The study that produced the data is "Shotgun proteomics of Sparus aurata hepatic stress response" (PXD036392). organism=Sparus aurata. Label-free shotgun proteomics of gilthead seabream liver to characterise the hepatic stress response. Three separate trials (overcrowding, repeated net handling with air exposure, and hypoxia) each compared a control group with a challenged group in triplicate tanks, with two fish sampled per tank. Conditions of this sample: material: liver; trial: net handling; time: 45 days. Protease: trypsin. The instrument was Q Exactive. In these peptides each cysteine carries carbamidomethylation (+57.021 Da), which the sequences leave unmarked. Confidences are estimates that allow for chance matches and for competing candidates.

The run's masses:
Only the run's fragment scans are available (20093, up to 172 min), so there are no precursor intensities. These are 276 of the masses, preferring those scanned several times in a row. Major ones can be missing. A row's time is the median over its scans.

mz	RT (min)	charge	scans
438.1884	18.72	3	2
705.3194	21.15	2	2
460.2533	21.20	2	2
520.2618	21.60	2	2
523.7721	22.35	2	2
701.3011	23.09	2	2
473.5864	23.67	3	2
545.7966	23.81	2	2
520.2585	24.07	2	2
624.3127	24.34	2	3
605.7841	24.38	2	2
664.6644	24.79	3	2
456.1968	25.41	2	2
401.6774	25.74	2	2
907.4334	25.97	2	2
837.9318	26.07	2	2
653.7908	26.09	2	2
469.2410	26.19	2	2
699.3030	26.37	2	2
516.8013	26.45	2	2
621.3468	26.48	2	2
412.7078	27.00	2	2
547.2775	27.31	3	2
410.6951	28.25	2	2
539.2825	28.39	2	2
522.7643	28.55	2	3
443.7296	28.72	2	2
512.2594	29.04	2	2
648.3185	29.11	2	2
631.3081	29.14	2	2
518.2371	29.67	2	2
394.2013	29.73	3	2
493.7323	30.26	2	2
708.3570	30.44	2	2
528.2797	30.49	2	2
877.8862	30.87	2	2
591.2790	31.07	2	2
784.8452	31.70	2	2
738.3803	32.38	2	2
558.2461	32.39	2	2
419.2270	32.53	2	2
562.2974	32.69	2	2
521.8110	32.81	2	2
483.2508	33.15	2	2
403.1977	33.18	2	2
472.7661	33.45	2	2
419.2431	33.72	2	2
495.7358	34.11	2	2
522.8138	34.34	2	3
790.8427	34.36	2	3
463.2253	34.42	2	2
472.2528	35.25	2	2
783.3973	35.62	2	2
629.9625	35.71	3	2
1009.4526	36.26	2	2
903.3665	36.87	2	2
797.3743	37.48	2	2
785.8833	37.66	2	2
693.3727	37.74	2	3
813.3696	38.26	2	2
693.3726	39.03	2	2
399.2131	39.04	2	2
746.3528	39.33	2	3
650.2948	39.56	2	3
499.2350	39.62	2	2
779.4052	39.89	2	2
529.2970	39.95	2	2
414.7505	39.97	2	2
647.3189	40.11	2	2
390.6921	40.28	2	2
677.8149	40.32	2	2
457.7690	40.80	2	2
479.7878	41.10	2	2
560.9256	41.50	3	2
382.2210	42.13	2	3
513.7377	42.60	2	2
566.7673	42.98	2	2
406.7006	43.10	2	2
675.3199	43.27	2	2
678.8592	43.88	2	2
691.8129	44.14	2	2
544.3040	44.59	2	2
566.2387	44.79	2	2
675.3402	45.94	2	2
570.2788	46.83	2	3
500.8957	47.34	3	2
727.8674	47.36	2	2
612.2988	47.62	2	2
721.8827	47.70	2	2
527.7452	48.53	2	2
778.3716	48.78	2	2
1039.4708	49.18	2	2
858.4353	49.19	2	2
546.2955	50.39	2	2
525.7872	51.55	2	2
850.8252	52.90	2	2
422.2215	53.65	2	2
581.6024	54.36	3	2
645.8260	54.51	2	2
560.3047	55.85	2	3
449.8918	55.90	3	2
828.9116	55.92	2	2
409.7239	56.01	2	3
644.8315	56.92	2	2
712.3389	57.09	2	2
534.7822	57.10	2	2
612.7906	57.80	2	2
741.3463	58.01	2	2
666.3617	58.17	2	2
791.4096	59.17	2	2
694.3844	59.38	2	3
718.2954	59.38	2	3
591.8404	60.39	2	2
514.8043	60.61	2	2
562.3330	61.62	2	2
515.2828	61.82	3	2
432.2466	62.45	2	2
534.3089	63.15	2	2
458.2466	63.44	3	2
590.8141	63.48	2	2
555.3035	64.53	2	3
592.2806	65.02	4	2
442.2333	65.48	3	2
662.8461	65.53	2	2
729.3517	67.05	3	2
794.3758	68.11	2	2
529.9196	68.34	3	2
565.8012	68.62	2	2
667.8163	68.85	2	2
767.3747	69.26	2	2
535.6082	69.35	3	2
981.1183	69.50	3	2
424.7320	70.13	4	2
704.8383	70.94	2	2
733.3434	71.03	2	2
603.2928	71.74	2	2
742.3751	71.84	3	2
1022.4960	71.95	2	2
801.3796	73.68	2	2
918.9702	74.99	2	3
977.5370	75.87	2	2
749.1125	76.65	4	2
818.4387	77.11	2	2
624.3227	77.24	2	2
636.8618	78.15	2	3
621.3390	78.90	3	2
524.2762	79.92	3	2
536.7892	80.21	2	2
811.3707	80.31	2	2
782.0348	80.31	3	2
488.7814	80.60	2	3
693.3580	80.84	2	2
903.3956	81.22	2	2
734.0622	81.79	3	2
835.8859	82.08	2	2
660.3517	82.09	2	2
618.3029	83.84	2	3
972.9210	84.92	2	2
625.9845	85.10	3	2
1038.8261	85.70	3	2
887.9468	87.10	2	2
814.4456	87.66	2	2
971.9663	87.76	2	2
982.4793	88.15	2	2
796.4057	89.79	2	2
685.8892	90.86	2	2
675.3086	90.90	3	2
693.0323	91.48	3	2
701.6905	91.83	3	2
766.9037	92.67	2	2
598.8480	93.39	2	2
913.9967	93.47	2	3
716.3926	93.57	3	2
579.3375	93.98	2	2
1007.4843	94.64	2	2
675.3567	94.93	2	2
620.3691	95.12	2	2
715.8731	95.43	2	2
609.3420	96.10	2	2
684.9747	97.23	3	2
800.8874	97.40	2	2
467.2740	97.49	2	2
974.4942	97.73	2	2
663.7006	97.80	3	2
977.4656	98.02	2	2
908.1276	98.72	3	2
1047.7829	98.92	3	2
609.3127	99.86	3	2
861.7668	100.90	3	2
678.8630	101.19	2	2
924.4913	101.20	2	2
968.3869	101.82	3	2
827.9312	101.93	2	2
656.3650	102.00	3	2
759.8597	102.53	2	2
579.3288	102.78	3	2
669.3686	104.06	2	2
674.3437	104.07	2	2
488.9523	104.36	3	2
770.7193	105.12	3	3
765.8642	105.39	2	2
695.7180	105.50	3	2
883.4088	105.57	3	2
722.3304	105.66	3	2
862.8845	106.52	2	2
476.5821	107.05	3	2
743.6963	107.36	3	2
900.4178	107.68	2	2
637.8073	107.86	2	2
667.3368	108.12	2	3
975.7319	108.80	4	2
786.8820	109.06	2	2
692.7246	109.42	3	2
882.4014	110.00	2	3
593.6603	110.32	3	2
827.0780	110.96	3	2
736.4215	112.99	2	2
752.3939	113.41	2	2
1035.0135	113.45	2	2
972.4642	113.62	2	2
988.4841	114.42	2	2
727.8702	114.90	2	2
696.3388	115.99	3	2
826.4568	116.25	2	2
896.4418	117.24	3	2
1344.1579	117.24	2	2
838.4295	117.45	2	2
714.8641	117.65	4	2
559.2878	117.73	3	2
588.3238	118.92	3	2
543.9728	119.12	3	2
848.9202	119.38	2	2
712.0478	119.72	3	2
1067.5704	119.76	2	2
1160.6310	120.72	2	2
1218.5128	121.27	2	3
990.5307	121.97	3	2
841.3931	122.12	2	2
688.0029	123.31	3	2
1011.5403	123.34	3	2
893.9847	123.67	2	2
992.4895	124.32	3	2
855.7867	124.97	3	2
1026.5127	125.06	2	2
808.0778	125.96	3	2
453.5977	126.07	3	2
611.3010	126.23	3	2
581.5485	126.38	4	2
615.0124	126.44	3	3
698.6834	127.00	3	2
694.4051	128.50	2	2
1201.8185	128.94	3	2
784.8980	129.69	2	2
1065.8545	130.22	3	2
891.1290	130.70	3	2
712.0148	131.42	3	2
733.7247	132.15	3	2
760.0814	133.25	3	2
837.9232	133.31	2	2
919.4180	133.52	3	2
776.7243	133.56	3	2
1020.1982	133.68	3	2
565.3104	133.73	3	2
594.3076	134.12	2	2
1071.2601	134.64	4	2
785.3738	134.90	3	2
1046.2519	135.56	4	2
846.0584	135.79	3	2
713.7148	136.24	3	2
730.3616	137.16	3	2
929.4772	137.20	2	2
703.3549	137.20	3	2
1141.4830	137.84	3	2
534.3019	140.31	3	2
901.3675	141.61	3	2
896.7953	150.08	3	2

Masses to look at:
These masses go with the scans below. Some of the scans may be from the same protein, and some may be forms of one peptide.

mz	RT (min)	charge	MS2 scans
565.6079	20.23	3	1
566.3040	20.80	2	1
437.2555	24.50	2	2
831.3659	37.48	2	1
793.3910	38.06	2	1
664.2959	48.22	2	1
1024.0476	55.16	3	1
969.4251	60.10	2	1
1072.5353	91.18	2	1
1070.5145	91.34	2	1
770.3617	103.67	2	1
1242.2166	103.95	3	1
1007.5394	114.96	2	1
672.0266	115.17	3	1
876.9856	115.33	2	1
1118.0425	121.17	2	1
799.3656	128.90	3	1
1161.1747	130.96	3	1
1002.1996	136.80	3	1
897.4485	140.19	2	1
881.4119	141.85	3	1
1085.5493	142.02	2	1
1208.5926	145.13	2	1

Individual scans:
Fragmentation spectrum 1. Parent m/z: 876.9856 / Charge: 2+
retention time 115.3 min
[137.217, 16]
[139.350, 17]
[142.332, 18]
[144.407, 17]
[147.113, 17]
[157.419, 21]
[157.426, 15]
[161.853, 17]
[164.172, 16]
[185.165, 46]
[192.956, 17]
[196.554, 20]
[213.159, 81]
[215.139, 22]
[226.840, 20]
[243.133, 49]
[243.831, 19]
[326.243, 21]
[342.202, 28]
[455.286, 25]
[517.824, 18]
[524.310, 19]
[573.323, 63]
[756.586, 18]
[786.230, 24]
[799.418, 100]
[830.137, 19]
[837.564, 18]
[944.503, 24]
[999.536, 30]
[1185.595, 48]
Marked peaks: [(799.418, "y7"), (213.159, "b2"), (573.323, "y5"), (243.133, "internal-IE"), (1185.595, "y11"), (185.165, "a2"), (999.536, "y9"), (342.202, "internal-VIE"), (455.286, "b4"), (215.139, "internal-IE-CO"), (326.243, "b3"), (147.113, "y1")]
Likeliest peptide: IVIELDASLPEPETVK 0.99
From: Asparagine--tRNA ligase, cytoplasmic (NARS1, A0A671V3Q9)

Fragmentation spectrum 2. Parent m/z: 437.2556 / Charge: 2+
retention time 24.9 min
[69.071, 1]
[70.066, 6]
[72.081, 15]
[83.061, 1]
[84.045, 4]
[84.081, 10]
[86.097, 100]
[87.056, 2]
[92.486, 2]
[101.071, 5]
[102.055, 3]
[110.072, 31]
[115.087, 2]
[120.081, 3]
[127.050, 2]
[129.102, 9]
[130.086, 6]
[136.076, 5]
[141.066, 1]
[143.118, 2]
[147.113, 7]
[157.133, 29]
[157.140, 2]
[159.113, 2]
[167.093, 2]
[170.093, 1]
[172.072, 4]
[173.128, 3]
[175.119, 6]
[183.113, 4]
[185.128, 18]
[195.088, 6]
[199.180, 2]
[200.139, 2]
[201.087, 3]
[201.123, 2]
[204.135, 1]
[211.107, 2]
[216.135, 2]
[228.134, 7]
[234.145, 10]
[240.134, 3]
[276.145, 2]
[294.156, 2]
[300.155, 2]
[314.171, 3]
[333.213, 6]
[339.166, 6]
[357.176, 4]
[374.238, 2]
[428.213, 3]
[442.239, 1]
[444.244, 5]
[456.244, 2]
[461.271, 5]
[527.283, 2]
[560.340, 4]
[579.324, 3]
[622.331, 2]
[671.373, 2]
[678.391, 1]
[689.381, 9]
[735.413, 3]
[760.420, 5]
Marked peaks: [(86.097, "Imm-L/I"), (157.133, "a2"), (185.128, "b2"), (72.081, "Imm-V"), (234.145, "y2"), (84.081, "Imm-K-NH3"), (129.102, "y1-H2O"), (689.381, "y6"), (147.113, "y1"), (228.134, "internal-VQ"), (333.213, "y3"), (339.166, "internal-EVQ-H2O"), (130.086, "y1-NH3"), (760.420, "y7"), (444.244, "y4-NH3"), (101.071, "Imm-Q"), (461.271, "y4"), (560.340, "y5"), (357.176, "internal-EVQ"), (84.045, "Imm-E-H2O"), (102.055, "Imm-E"), (201.087, "internal-AE"), (314.171, "b3"), (428.213, "internal-AEVQ"), (300.155, "internal-AEV"), (216.135, "y2-H2O"), (456.244, "internal-EVQV"), (200.139, "internal-VQ-CO"), (671.373, "y6-H2O")]
Likeliest peptide: LAEVQVSK 0.99
From: Glucosidase 2 subunit beta (PRKCSH, A0A671V788)
Further peaks fit a co-eluting peptide: HGVVGFTR [z=2] - y1 175.119, b2 195.088, b3 294.156, y5 579.324, y6 678.391, y7 735.413

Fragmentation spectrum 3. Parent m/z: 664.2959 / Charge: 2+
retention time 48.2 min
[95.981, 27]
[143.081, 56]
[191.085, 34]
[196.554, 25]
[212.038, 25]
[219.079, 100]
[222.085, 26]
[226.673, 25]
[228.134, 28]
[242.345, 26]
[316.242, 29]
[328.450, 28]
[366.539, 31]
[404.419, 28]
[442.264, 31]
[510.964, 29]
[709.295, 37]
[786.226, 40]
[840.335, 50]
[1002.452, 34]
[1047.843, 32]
Marked peaks: [(219.079, "b2"), (840.335, "y8"), (709.295, "y7"), (191.085, "a2")]
Likeliest peptide: SMVAVMDSDSTGK 0.90
From: Calpain small 1a (capns1a, U5YQT2)

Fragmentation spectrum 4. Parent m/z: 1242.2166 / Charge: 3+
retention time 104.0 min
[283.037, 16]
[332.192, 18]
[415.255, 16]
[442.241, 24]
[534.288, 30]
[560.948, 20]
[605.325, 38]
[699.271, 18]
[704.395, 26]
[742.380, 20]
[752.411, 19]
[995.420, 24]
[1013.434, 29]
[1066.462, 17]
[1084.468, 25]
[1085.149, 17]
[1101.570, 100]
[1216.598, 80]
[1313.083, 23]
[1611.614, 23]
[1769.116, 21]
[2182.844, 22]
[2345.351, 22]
Marked peaks: [(1101.570, "y10"), (1216.598, "y11"), (605.325, "y6"), (534.288, "y5"), (1013.434, "b10"), (704.395, "y7"), (1084.468, "b11"), (995.420, "b10-H2O"), (699.271, "b7"), (332.192, "y3"), (1066.462, "b11-H2O")]
Likeliest peptide: AGCPPSENSIAPDNGPAADGADEDTVDPWNVATTNAK 0.90
From: Tryptophan--tRNA ligase, cytoplasmic (WARS1, A0A671TUY3)

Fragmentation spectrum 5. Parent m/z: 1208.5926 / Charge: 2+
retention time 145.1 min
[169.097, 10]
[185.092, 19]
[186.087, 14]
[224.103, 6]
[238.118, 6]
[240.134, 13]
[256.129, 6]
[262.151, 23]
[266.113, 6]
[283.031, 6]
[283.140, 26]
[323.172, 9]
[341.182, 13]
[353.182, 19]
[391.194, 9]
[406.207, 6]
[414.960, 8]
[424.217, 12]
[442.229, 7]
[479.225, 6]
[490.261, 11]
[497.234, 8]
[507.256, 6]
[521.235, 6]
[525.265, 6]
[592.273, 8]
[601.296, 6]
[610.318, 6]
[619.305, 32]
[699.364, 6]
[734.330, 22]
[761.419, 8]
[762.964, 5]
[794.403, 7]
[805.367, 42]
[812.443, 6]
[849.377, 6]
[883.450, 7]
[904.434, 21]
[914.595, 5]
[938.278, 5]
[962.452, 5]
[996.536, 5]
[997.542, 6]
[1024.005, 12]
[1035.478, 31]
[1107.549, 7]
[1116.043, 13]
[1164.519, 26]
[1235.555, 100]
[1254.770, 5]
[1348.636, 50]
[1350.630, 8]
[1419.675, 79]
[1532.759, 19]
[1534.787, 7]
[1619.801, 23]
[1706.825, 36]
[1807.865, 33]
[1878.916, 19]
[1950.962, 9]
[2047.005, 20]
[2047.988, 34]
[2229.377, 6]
Marked peaks: [(1235.555, "y11"), (1419.675, "y13"), (1348.636, "y12"), (805.367, "y7"), (1706.825, "y16"), (1807.865, "y17"), (619.305, "y5"), (1035.478, "y9"), (283.140, "b3"), (1164.519, "y10"), (1619.801, "y15"), (262.151, "y2"), (734.330, "y6"), (904.434, "y8"), (2047.005, "y20"), (353.182, "internal-APSP"), (1878.916, "y18"), (185.092, "internal-PS"), (1532.759, "y14"), (186.087, "b2"), (341.182, "internal-PAAT"), (1116.043, "y22 2+"), (240.134, "internal-PAA"), (424.217, "internal-PSPAA"), (1024.005, "y20 2+"), (490.261, "y4"), (169.097, "internal-AP"), (391.194, "y3"), (592.273, "b7-NH3"), (256.129, "internal-APS"), (525.265, "internal-PSPAAT"), (521.235, "b6-NH3"), (238.118, "internal-APS-H2O"), (266.113, "b3-NH3"), (601.296, "y5-H2O")]
Likeliest peptide: NAPSPAATSSLAIAEMVADEVESR 0.99
From: L-2-hydroxyglutarate dehydrogenase, mitochondrial (L2HGDH, A0A671X3U8)

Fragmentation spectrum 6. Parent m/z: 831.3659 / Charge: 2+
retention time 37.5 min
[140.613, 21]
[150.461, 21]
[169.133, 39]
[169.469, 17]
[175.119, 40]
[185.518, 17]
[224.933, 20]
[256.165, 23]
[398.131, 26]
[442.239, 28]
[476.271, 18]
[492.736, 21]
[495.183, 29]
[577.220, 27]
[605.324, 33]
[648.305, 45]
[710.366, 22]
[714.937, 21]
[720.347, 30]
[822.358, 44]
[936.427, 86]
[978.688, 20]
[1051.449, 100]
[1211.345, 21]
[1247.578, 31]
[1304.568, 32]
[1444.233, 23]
Marked peaks: [(1051.449, "y9"), (936.427, "y8"), (822.358, "precursor-H2O 2+"), (175.119, "y1"), (605.324, "y5"), (1247.578, "y11"), (720.347, "y6"), (495.183, "b5-NH3"), (398.131, "b4-NH3")]
Likeliest peptide: QNDGPVDSEDSTLER 0.90
From: Early endosome antigen 1 (EEA1, A0A671X967)

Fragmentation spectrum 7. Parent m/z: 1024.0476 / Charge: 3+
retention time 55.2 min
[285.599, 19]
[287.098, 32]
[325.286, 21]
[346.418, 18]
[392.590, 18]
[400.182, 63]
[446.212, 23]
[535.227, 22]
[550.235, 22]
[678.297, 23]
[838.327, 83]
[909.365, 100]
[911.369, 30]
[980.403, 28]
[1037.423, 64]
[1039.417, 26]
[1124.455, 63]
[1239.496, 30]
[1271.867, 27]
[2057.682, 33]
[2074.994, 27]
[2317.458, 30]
Marked peaks: [(909.365, "y7"), (838.327, "y6"), (1037.423, "y9"), (400.182, "b4"), (1124.455, "y10"), (287.098, "internal-NDG"), (980.403, "y8"), (678.297, "y5"), (550.235, "y4")]
Likeliest peptide: INDGICDCCDTTDEYNSGAACQNTCR 0.90
From: Glucosidase 2 subunit beta (PRKCSH, A0A671V788)

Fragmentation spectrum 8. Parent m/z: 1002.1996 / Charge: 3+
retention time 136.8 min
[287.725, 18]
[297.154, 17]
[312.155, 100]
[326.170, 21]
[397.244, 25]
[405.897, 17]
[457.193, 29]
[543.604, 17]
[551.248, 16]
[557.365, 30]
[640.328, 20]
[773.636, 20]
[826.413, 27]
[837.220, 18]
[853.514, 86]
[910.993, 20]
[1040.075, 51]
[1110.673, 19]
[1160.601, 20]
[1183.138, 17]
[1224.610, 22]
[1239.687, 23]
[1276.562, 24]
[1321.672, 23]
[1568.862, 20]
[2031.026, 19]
Marked peaks: [(312.155, "b3"), (853.514, "y8"), (557.365, "y5"), (826.413, "b7"), (1239.687, "y11"), (1224.610, "b22 2+"), (1568.862, "y14"), (1160.601, "b21 2+"), (640.328, "b6"), (1110.673, "y10"), (297.154, "internal-PAQ"), (1183.138, "y21 2+")]
Likeliest peptide: PVDLSQWTGPLELTEVEEKPAQPLTVK 0.90
From: Phosphatidylethanolamine binding protein 1 (pebp1, A0A671XG20)

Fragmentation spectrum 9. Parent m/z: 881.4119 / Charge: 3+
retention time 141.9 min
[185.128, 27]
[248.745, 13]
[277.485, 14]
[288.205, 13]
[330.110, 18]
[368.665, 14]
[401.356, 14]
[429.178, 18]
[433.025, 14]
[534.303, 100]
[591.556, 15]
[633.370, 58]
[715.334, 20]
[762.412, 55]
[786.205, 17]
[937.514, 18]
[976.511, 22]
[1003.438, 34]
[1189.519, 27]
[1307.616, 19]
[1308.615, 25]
Marked peaks: [(534.303, "y4"), (633.370, "y5"), (762.412, "y6"), (185.128, "b2"), (1308.615, "y11 isotope"), (976.511, "y8"), (1307.616, "y11")]
Likeliest peptide: ALVFELCCNDLSDEDVEVPYVR 0.90
From: E1 ubiquitin-activating enzyme (uba1, A0A671UQN0)

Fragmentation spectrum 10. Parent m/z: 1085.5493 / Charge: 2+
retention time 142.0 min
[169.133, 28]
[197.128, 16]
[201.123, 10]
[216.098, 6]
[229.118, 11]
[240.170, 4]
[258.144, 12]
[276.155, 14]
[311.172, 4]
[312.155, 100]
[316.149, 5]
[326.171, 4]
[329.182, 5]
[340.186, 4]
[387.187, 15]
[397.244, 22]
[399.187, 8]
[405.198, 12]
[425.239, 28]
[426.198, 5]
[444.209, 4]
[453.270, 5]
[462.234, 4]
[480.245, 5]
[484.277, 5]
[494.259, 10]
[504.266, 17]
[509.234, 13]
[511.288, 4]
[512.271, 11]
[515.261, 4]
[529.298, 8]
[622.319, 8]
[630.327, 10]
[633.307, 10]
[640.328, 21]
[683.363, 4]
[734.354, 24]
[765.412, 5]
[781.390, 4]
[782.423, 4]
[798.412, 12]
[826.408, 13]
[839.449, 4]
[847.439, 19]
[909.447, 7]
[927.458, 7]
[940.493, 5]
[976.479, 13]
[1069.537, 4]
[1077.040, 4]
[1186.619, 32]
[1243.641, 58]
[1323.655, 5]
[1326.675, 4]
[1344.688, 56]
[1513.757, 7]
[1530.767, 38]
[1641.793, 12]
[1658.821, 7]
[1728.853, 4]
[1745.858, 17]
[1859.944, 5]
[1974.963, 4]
Relative to scan 8, this peptide measures about 834.49 Da lighter. Recurring here: scan 8's b3, b6 and b7. Moved by the same mass: that scan's y11 to 405.198 (y3 here), y14 to 734.354 (y6 here).
Marked peaks: [(312.155, "b3"), (1243.641, "y11"), (1344.688, "y12"), (1530.767, "y13"), (1186.619, "y10"), (169.133, "a2"), (425.239, "b4"), (734.354, "y6"), (397.244, "a4"), (640.328, "b6"), (847.439, "y7"), (1745.858, "y15"), (504.266, "y4"), (197.128, "b2"), (387.187, "y3-H2O"), (276.155, "y2"), (826.408, "b7"), (976.479, "y8"), (405.198, "y3"), (1641.793, "y14-NH3"), (798.412, "a7"), (258.144, "y2-H2O"), (512.271, "b5"), (229.118, "internal-DL"), (494.259, "b5-H2O"), (633.307, "y5"), (201.123, "internal-LS"), (622.319, "y11 2+"), (927.458, "b8"), (1658.821, "y14"), (909.447, "b8-H2O"), (216.098, "internal-SQ"), (329.182, "internal-LSQ"), (316.149, "internal-DLS"), (1323.655, "b12"), (484.277, "a5"), (453.270, "internal-PLEL"), (311.172, "internal-LSQ-H2O"), (444.209, "internal-DLSQ"), (1326.675, "y12-H2O"), (1077.040, "precursor-NH3 2+"), (340.186, "internal-PLE"), (515.261, "internal-LSQW"), (683.363, "internal-PLELTE")]
Likeliest peptide: PVDLSQWTGPLELTEVEEK 0.99
From: Phosphatidylethanolamine binding protein 1 (pebp1, A0A671XG20)

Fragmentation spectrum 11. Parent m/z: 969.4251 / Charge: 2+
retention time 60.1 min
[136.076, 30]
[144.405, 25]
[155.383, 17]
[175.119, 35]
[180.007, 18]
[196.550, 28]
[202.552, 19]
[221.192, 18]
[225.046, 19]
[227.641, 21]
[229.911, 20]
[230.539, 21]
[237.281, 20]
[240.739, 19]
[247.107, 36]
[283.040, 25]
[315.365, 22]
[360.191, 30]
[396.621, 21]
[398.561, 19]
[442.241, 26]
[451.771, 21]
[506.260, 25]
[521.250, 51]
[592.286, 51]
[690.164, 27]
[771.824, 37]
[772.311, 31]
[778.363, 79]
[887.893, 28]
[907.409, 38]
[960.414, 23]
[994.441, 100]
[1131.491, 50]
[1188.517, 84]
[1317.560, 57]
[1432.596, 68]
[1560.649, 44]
Marked peaks: [(994.441, "y8"), (1188.517, "y10"), (778.363, "y6"), (1432.596, "y12"), (1317.560, "y11"), (521.250, "y4"), (592.286, "y5"), (1131.491, "y9"), (1560.649, "y13"), (907.409, "y7"), (771.824, "y13-H2O 2+"), (247.107, "b2-H2O"), (175.119, "y1"), (772.311, "y13-NH3 2+"), (136.076, "Imm-Y"), (360.191, "b3-H2O"), (887.893, "y15 2+"), (506.260, "b4"), (960.414, "precursor-H2O 2+")]
Likeliest peptide: YTIQDEGHSEWASCVR 0.99
From: Small ribosomal subunit protein RACK1 (RACK1, A0A671VDH3)

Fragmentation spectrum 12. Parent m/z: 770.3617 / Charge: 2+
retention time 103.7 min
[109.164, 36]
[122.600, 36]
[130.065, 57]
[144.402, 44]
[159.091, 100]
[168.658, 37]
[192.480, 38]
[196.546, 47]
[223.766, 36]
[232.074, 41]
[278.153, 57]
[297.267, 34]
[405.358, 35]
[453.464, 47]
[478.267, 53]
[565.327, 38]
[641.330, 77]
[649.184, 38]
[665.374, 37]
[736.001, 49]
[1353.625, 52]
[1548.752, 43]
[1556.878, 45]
Marked peaks: [(159.091, "Imm-W"), (641.330, "y5"), (278.153, "y2"), (478.267, "y4"), (1353.625, "y12")]
Likeliest peptide: WTGPEDNVYSLMK 0.90
From: Glucosidase 2 subunit beta (PRKCSH, A0A671V788)

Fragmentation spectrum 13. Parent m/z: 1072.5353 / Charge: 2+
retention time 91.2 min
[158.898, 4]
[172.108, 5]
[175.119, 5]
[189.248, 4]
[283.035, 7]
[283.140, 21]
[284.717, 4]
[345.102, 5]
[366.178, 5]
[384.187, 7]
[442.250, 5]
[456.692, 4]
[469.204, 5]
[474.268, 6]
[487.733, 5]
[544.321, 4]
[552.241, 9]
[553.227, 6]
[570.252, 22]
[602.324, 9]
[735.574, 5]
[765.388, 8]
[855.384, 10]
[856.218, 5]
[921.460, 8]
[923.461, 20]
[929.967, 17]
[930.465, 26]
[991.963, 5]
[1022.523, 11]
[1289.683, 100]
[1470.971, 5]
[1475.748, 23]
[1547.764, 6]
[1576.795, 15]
Marked peaks: [(1289.683, "y13"), (930.465, "y19 2+ isotope"), (1475.748, "y15"), (570.252, "internal-PGQTGE"), (283.140, "internal-PGQ"), (923.461, "y9"), (929.967, "y19 2+"), (1576.795, "y16"), (1022.523, "y10"), (855.384, "b9"), (602.324, "y6"), (921.460, "y19-NH3 2+"), (765.388, "y7"), (384.187, "internal-PGQT"), (474.268, "y4"), (175.119, "y1")]
Likeliest peptide: VGEPGQTGEPGLVSAYGAGLER 0.90
From: Filamin B (FLNB, A0A671XU40)

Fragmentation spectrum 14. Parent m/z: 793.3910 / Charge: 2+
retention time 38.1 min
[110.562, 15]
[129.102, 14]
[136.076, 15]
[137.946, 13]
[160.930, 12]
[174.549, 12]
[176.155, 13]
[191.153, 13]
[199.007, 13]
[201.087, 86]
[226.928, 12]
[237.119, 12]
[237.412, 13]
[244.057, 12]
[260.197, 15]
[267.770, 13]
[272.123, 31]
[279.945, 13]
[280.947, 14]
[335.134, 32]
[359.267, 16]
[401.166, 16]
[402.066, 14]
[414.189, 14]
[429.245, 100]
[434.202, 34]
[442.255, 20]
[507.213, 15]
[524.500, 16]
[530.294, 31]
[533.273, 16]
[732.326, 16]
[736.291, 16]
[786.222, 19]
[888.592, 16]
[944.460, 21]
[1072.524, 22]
Marked peaks: [(429.245, "y4"), (201.087, "b2"), (272.123, "b3"), (530.294, "y5"), (1072.524, "y10"), (944.460, "y9"), (401.166, "b4"), (129.102, "y1-H2O")]
Likeliest peptide: AEAEIQEDAVTPGQK 0.99
From: Adenine phosphoribosyltransferase (APRT, A0A671VU80)

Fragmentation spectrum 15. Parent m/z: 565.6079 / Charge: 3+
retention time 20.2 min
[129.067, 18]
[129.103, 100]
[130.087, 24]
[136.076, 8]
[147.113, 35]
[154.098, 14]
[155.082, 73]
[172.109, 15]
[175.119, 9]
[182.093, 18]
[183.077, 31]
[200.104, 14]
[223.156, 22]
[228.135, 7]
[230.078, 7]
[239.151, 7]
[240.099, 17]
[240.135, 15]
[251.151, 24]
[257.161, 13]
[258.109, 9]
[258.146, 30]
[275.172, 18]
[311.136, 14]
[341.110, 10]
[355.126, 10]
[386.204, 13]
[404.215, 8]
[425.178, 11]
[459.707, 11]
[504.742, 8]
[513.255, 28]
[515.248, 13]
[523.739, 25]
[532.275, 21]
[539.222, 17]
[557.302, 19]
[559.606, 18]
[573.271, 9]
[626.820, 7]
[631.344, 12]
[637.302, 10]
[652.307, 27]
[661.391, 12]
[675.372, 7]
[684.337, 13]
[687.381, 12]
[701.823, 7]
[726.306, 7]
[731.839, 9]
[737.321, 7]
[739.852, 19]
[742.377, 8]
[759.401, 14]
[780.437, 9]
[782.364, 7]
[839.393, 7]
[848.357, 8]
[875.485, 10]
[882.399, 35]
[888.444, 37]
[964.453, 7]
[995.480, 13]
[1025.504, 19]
Marked peaks: [(129.103, "y1-H2O"), (888.444, "y7"), (147.113, "y1"), (183.077, "b2-NH3"), (258.146, "y2-NH3"), (513.255, "y8 2+"), (652.307, "b6-H2O"), (523.739, "b9-H2O 2+"), (130.087, "y1-NH3"), (251.151, "internal-LH"), (223.156, "internal-LH-CO"), (532.275, "y4"), (739.852, "y12-NH3 2+"), (1025.504, "y8"), (275.172, "y2"), (559.606, "precursor-H2O 3+"), (182.093, "b2-H2O"), (240.099, "internal-EQ-H2O"), (539.222, "b5-H2O"), (172.109, "a2"), (311.136, "b3-NH3"), (200.104, "b2"), (759.401, "y6"), (515.248, "y4-NH3"), (386.204, "y3-H2O"), (684.337, "y11 2+"), (257.161, "y2-H2O"), (631.344, "y5"), (425.178, "b4-H2O"), (459.707, "b8-H2O 2+"), (637.302, "b11-H2O 2+"), (573.271, "b10-H2O 2+"), (258.109, "internal-EQ"), (742.377, "y6-NH3"), (504.742, "y8-NH3 2+"), (404.215, "y3"), (230.078, "internal-DN"), (228.135, "internal-NL"), (701.823, "b12-H2O 2+"), (626.820, "y10 2+")]
Likeliest peptide: QAQDNLHEQVQEQK 0.99
From: Early endosome antigen 1 (EEA1, A0A671X967)

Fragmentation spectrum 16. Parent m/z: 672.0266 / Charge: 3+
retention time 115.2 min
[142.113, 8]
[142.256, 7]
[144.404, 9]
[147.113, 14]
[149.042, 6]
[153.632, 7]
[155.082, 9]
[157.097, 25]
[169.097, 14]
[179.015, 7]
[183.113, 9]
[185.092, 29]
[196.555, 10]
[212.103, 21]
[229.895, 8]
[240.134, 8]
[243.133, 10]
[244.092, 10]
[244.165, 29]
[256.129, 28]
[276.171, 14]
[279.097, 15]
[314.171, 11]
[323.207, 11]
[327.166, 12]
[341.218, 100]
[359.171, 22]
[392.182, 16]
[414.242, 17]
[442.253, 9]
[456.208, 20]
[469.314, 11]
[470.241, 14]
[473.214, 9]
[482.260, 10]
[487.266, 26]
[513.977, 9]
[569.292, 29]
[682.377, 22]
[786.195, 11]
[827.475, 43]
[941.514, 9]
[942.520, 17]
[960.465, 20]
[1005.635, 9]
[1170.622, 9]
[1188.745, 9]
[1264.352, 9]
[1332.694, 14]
Marked peaks: [(341.218, "y3"), (827.475, "y7"), (185.092, "b2"), (569.292, "b6"), (244.165, "y2"), (256.129, "b3"), (487.266, "internal-PNFK"), (157.097, "a2"), (682.377, "b7"), (359.171, "internal-PNF"), (212.103, "internal-NP"), (960.465, "b9"), (456.208, "b5"), (414.242, "y7 2+"), (392.182, "internal-LYD"), (279.097, "internal-YD"), (1332.694, "y11"), (147.113, "y1"), (276.171, "internal-FK"), (169.097, "internal-PA"), (327.166, "b4"), (314.171, "internal-AEL"), (469.314, "y4"), (323.207, "y3-H2O"), (243.133, "internal-EL"), (482.260, "internal-PAAEL"), (941.514, "y8"), (473.214, "internal-NPNF"), (240.134, "internal-PAA")]
Likeliest peptide: SPAAELLYDINPNFKPPK 0.98
From: Asparagine--tRNA ligase, cytoplasmic (NARS1, A0A671V3Q9)

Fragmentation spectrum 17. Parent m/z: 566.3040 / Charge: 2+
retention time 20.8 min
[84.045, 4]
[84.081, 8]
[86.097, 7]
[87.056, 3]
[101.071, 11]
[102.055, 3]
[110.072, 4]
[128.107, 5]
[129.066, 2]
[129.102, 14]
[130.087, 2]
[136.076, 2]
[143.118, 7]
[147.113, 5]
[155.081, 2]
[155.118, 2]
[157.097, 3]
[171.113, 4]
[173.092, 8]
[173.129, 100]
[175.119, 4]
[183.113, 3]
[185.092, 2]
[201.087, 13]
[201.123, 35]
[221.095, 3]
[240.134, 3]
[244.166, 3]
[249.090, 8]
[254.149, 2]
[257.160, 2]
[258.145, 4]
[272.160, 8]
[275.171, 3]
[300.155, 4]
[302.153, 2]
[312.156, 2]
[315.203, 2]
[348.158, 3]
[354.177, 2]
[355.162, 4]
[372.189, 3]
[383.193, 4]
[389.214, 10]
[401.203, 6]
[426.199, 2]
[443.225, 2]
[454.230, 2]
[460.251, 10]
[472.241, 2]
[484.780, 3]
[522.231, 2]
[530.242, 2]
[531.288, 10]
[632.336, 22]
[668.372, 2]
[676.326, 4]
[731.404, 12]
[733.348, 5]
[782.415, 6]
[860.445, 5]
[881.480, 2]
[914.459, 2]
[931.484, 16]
Marked peaks: [(173.129, "a2"), (201.123, "b2"), (632.336, "y6"), (931.484, "y9"), (129.102, "y1-H2O"), (201.087, "internal-AE"), (731.404, "y7"), (101.071, "Imm-Q"), (531.288, "y5"), (460.251, "y4"), (389.214, "y3"), (272.160, "b3"), (173.092, "internal-TA"), (84.081, "Imm-K-NH3"), (143.118, "internal-VA-CO"), (401.203, "b4"), (147.113, "y1"), (860.445, "y8"), (300.155, "internal-VAE"), (84.045, "Imm-E-H2O"), (171.113, "internal-VA"), (258.145, "y2-NH3"), (383.193, "b4-H2O"), (102.055, "Imm-E"), (275.171, "y2"), (372.189, "y3-NH3"), (244.166, "a3"), (183.113, "b2-H2O"), (87.056, "Imm-N"), (254.149, "b3-H2O"), (130.087, "y1-NH3"), (155.081, "internal-TA-H2O"), (914.459, "y9-NH3"), (257.160, "y2-H2O"), (443.225, "y4-NH3")]
Likeliest peptide: TVAEVTAANQK 0.99
From: Vitellogenin domain-containing protein (apobb.1, A0A671W882)

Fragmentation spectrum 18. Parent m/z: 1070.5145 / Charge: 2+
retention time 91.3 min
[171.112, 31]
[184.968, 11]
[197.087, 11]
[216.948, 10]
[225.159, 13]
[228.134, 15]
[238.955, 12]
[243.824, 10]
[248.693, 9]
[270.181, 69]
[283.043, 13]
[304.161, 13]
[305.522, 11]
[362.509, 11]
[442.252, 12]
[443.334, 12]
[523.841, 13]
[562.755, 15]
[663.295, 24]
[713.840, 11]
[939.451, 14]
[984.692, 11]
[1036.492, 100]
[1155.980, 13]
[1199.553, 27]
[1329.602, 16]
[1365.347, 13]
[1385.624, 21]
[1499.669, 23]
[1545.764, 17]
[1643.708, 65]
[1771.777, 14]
Marked peaks: [(1036.492, "y8"), (270.181, "b3"), (1643.708, "y14"), (171.112, "b2"), (1199.553, "y9"), (663.295, "y5"), (1499.669, "y12"), (1385.624, "y11"), (228.134, "internal-VQ"), (1771.777, "y15"), (939.451, "y7"), (304.161, "y2")]
Likeliest peptide: GLVVQGSNGEYPYLTEEER 0.99
From: 4-hydroxy-2-oxoglutarate aldolase, mitochondrial (HOGA1, A0A671WT36)

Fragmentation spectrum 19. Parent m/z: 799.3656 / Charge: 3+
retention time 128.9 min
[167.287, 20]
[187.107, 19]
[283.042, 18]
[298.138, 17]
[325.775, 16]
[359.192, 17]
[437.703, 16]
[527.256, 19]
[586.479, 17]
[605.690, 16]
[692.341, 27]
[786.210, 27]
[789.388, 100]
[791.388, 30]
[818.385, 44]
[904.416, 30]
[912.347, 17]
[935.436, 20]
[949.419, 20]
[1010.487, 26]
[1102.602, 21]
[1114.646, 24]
Marked peaks: [(789.388, "y7"), (818.385, "b7"), (904.416, "y8"), (692.341, "y6"), (935.436, "y17 2+"), (949.419, "b8"), (527.256, "b4")]
Likeliest peptide: EFHISGFMTDVDLDPGCTLNK 0.90
From: threonine--tRNA ligase (TARS1, A0A671XGP8)

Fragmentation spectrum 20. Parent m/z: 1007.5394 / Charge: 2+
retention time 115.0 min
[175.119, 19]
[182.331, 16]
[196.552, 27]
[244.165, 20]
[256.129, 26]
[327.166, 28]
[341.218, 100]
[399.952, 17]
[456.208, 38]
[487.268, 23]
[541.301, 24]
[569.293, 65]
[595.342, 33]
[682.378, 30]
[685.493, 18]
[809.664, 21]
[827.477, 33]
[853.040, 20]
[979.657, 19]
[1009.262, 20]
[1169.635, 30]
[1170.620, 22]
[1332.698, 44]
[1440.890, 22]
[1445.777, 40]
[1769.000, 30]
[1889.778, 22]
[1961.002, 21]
Same neutral mass as scan 16, in a different charge state and at about the same time. Recurring here: scan 16's b4, b5, b6, b7, y2, y3, y7 and y11.
Marked peaks: [(341.218, "y3"), (569.293, "b6"), (1332.698, "y11"), (1445.777, "y12"), (456.208, "b5"), (595.342, "internal-PAAELL"), (827.477, "y7"), (1169.635, "y10"), (682.378, "b7"), (327.166, "b4"), (256.129, "b3"), (541.301, "a6"), (487.268, "internal-PNFK"), (244.165, "y2")]
Likeliest peptide: SPAAELLYDINPNFKPPK 0.99
From: Asparagine--tRNA ligase, cytoplasmic (NARS1, A0A671V3Q9)

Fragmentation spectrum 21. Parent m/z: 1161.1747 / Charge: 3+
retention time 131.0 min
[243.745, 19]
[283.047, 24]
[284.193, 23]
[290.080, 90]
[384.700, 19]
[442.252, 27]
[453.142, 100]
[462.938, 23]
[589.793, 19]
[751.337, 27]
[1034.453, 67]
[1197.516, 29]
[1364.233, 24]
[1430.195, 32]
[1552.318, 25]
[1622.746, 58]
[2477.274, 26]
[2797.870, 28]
Marked peaks: [(453.142, "b3"), (290.080, "b2"), (1034.453, "y9"), (1622.746, "y14"), (1197.516, "y10"), (751.337, "y6")]
Likeliest peptide: CEYLMEFTTPAVCQEPQSLYPDAHDHTEL 0.60
From: Glucosidase 2 subunit beta (PRKCSH, A0A671V788), if the peptide is right

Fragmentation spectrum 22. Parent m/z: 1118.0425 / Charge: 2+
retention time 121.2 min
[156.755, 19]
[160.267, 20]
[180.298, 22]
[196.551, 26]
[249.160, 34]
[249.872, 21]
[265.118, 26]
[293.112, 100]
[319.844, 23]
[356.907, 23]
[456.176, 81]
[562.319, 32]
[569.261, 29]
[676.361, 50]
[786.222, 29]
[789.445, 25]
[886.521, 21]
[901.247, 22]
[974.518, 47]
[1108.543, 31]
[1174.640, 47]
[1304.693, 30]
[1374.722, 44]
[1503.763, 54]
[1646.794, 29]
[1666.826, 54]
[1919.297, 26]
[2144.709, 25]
Marked peaks: [(293.112, "b2"), (456.176, "b3"), (1666.826, "y16"), (1503.763, "y15"), (676.361, "y7"), (1174.640, "y12"), (974.518, "y10"), (1374.722, "y14"), (562.319, "y6"), (569.261, "b4"), (265.118, "a2"), (789.445, "y8")]
Likeliest peptide: YEYLYEAESLNAINGASSLK 0.99
From: Vitellogenin domain-containing protein (apobb.1, A0A671W882)

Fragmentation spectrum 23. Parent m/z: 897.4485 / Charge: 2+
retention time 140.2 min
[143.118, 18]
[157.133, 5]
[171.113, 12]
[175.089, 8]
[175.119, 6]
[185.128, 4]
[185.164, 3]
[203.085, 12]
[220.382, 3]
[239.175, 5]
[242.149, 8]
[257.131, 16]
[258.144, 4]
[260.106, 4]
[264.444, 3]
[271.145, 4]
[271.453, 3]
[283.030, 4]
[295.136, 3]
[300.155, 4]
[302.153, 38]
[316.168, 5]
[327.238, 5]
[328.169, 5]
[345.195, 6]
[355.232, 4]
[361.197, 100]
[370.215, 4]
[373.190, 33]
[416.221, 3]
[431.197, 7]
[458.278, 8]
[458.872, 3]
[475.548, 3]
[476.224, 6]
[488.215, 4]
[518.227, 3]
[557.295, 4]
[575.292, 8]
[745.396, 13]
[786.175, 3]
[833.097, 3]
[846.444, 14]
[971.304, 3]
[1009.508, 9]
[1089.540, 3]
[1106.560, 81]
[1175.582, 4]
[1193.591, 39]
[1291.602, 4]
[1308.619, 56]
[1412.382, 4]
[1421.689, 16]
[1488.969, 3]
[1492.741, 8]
Marked peaks: [(361.197, "y2"), (1106.560, "y9"), (1308.619, "y11"), (1193.591, "y10"), (302.153, "b3"), (373.190, "b4"), (143.118, "a2"), (846.444, "y7"), (745.396, "y6"), (171.113, "b2"), (203.085, "internal-MA"), (1009.508, "y8"), (1492.741, "y13"), (575.292, "y4"), (175.089, "internal-MA-CO"), (431.197, "internal-MALD"), (345.195, "a4"), (476.224, "y3"), (175.119, "y1"), (157.133, "internal-AL-CO"), (316.168, "internal-IMA"), (185.128, "internal-AL"), (1291.602, "y11-NH3"), (300.155, "internal-ALD"), (1175.582, "y10-H2O"), (1089.540, "y9-NH3")]
Likeliest peptide: GIMALDSPYTGIVDWR 0.99
From: L-2-hydroxyglutarate dehydrogenase, mitochondrial (L2HGDH, A0A671X3U8)

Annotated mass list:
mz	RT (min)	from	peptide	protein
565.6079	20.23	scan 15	QAQDNLHEQVQEQK	EEA1
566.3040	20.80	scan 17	TVAEVTAANQK	apobb.1
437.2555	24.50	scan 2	LAEVQVSK	PRKCSH
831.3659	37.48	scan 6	QNDGPVDSEDSTLER	EEA1
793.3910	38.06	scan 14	AEAEIQEDAVTPGQK	APRT
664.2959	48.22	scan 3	SMVAVMDSDSTGK	capns1a
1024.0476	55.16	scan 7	INDGICDCCDTTDEYNSGAACQNTCR	PRKCSH
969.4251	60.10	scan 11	YTIQDEGHSEWASCVR	RACK1
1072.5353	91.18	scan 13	VGEPGQTGEPGLVSAYGAGLER	FLNB
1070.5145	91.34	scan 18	GLVVQGSNGEYPYLTEEER	HOGA1
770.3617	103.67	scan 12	WTGPEDNVYSLMK	PRKCSH
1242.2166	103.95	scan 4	AGCPPSENSIAPDNGPAADGADEDTVDPWNVATTNAK	WARS1
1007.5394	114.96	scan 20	SPAAELLYDINPNFKPPK	NARS1
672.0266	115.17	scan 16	SPAAELLYDINPNFKPPK	NARS1
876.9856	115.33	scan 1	IVIELDASLPEPETVK	NARS1
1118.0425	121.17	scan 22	YEYLYEAESLNAINGASSLK	apobb.1
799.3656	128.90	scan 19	EFHISGFMTDVDLDPGCTLNK	TARS1
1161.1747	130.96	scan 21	CEYLMEFTTPAVCQEPQSLYPDAHDHTEL (uncertain)	PRKCSH, if the peptide is right
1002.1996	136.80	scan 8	PVDLSQWTGPLELTEVEEKPAQPLTVK	pebp1
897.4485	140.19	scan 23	GIMALDSPYTGIVDWR	L2HGDH
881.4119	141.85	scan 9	ALVFELCCNDLSDEDVEVPYVR	uba1
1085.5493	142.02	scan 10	PVDLSQWTGPLELTEVEEK	pebp1
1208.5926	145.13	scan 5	NAPSPAATSSLAIAEMVADEVESR	L2HGDH

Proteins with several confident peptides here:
- Scans 1, 16 and 20: 2 peptides of Asparagine--tRNA ligase, cytoplasmic (NARS1, A0A671V3Q9). These scans cover residues 112-127 and 379-396 of its 559 residues.
- Scans 2, 7 and 12: 3 peptides of Glucosidase 2 subunit beta (PRKCSH, A0A671V788). These scans cover residues 96-121, 163-170 and 456-468 of its 532 residues. Scan 21 may belong here too.
- Scans 5 and 23: 2 peptides of L-2-hydroxyglutarate dehydrogenase, mitochondrial (L2HGDH, A0A671X3U8). These scans cover residues 190-205 and 446-469 of its 472 residues.
- Scans 6 and 15: 2 peptides of Early endosome antigen 1 (EEA1, A0A671X967). These scans cover residues 112-126 and 582-595 of its 1400 residues.
- Scans 8 and 10: 2 peptides of Phosphatidylethanolamine binding protein 1 (pebp1, A0A671XG20). These scans cover residues 2-28 of its 187 residues.
- Scans 17 and 22: 2 peptides of Vitellogenin domain-containing protein (apobb.1, A0A671W882). These scans cover residues 30-49 and 3322-3332 of its 3768 residues.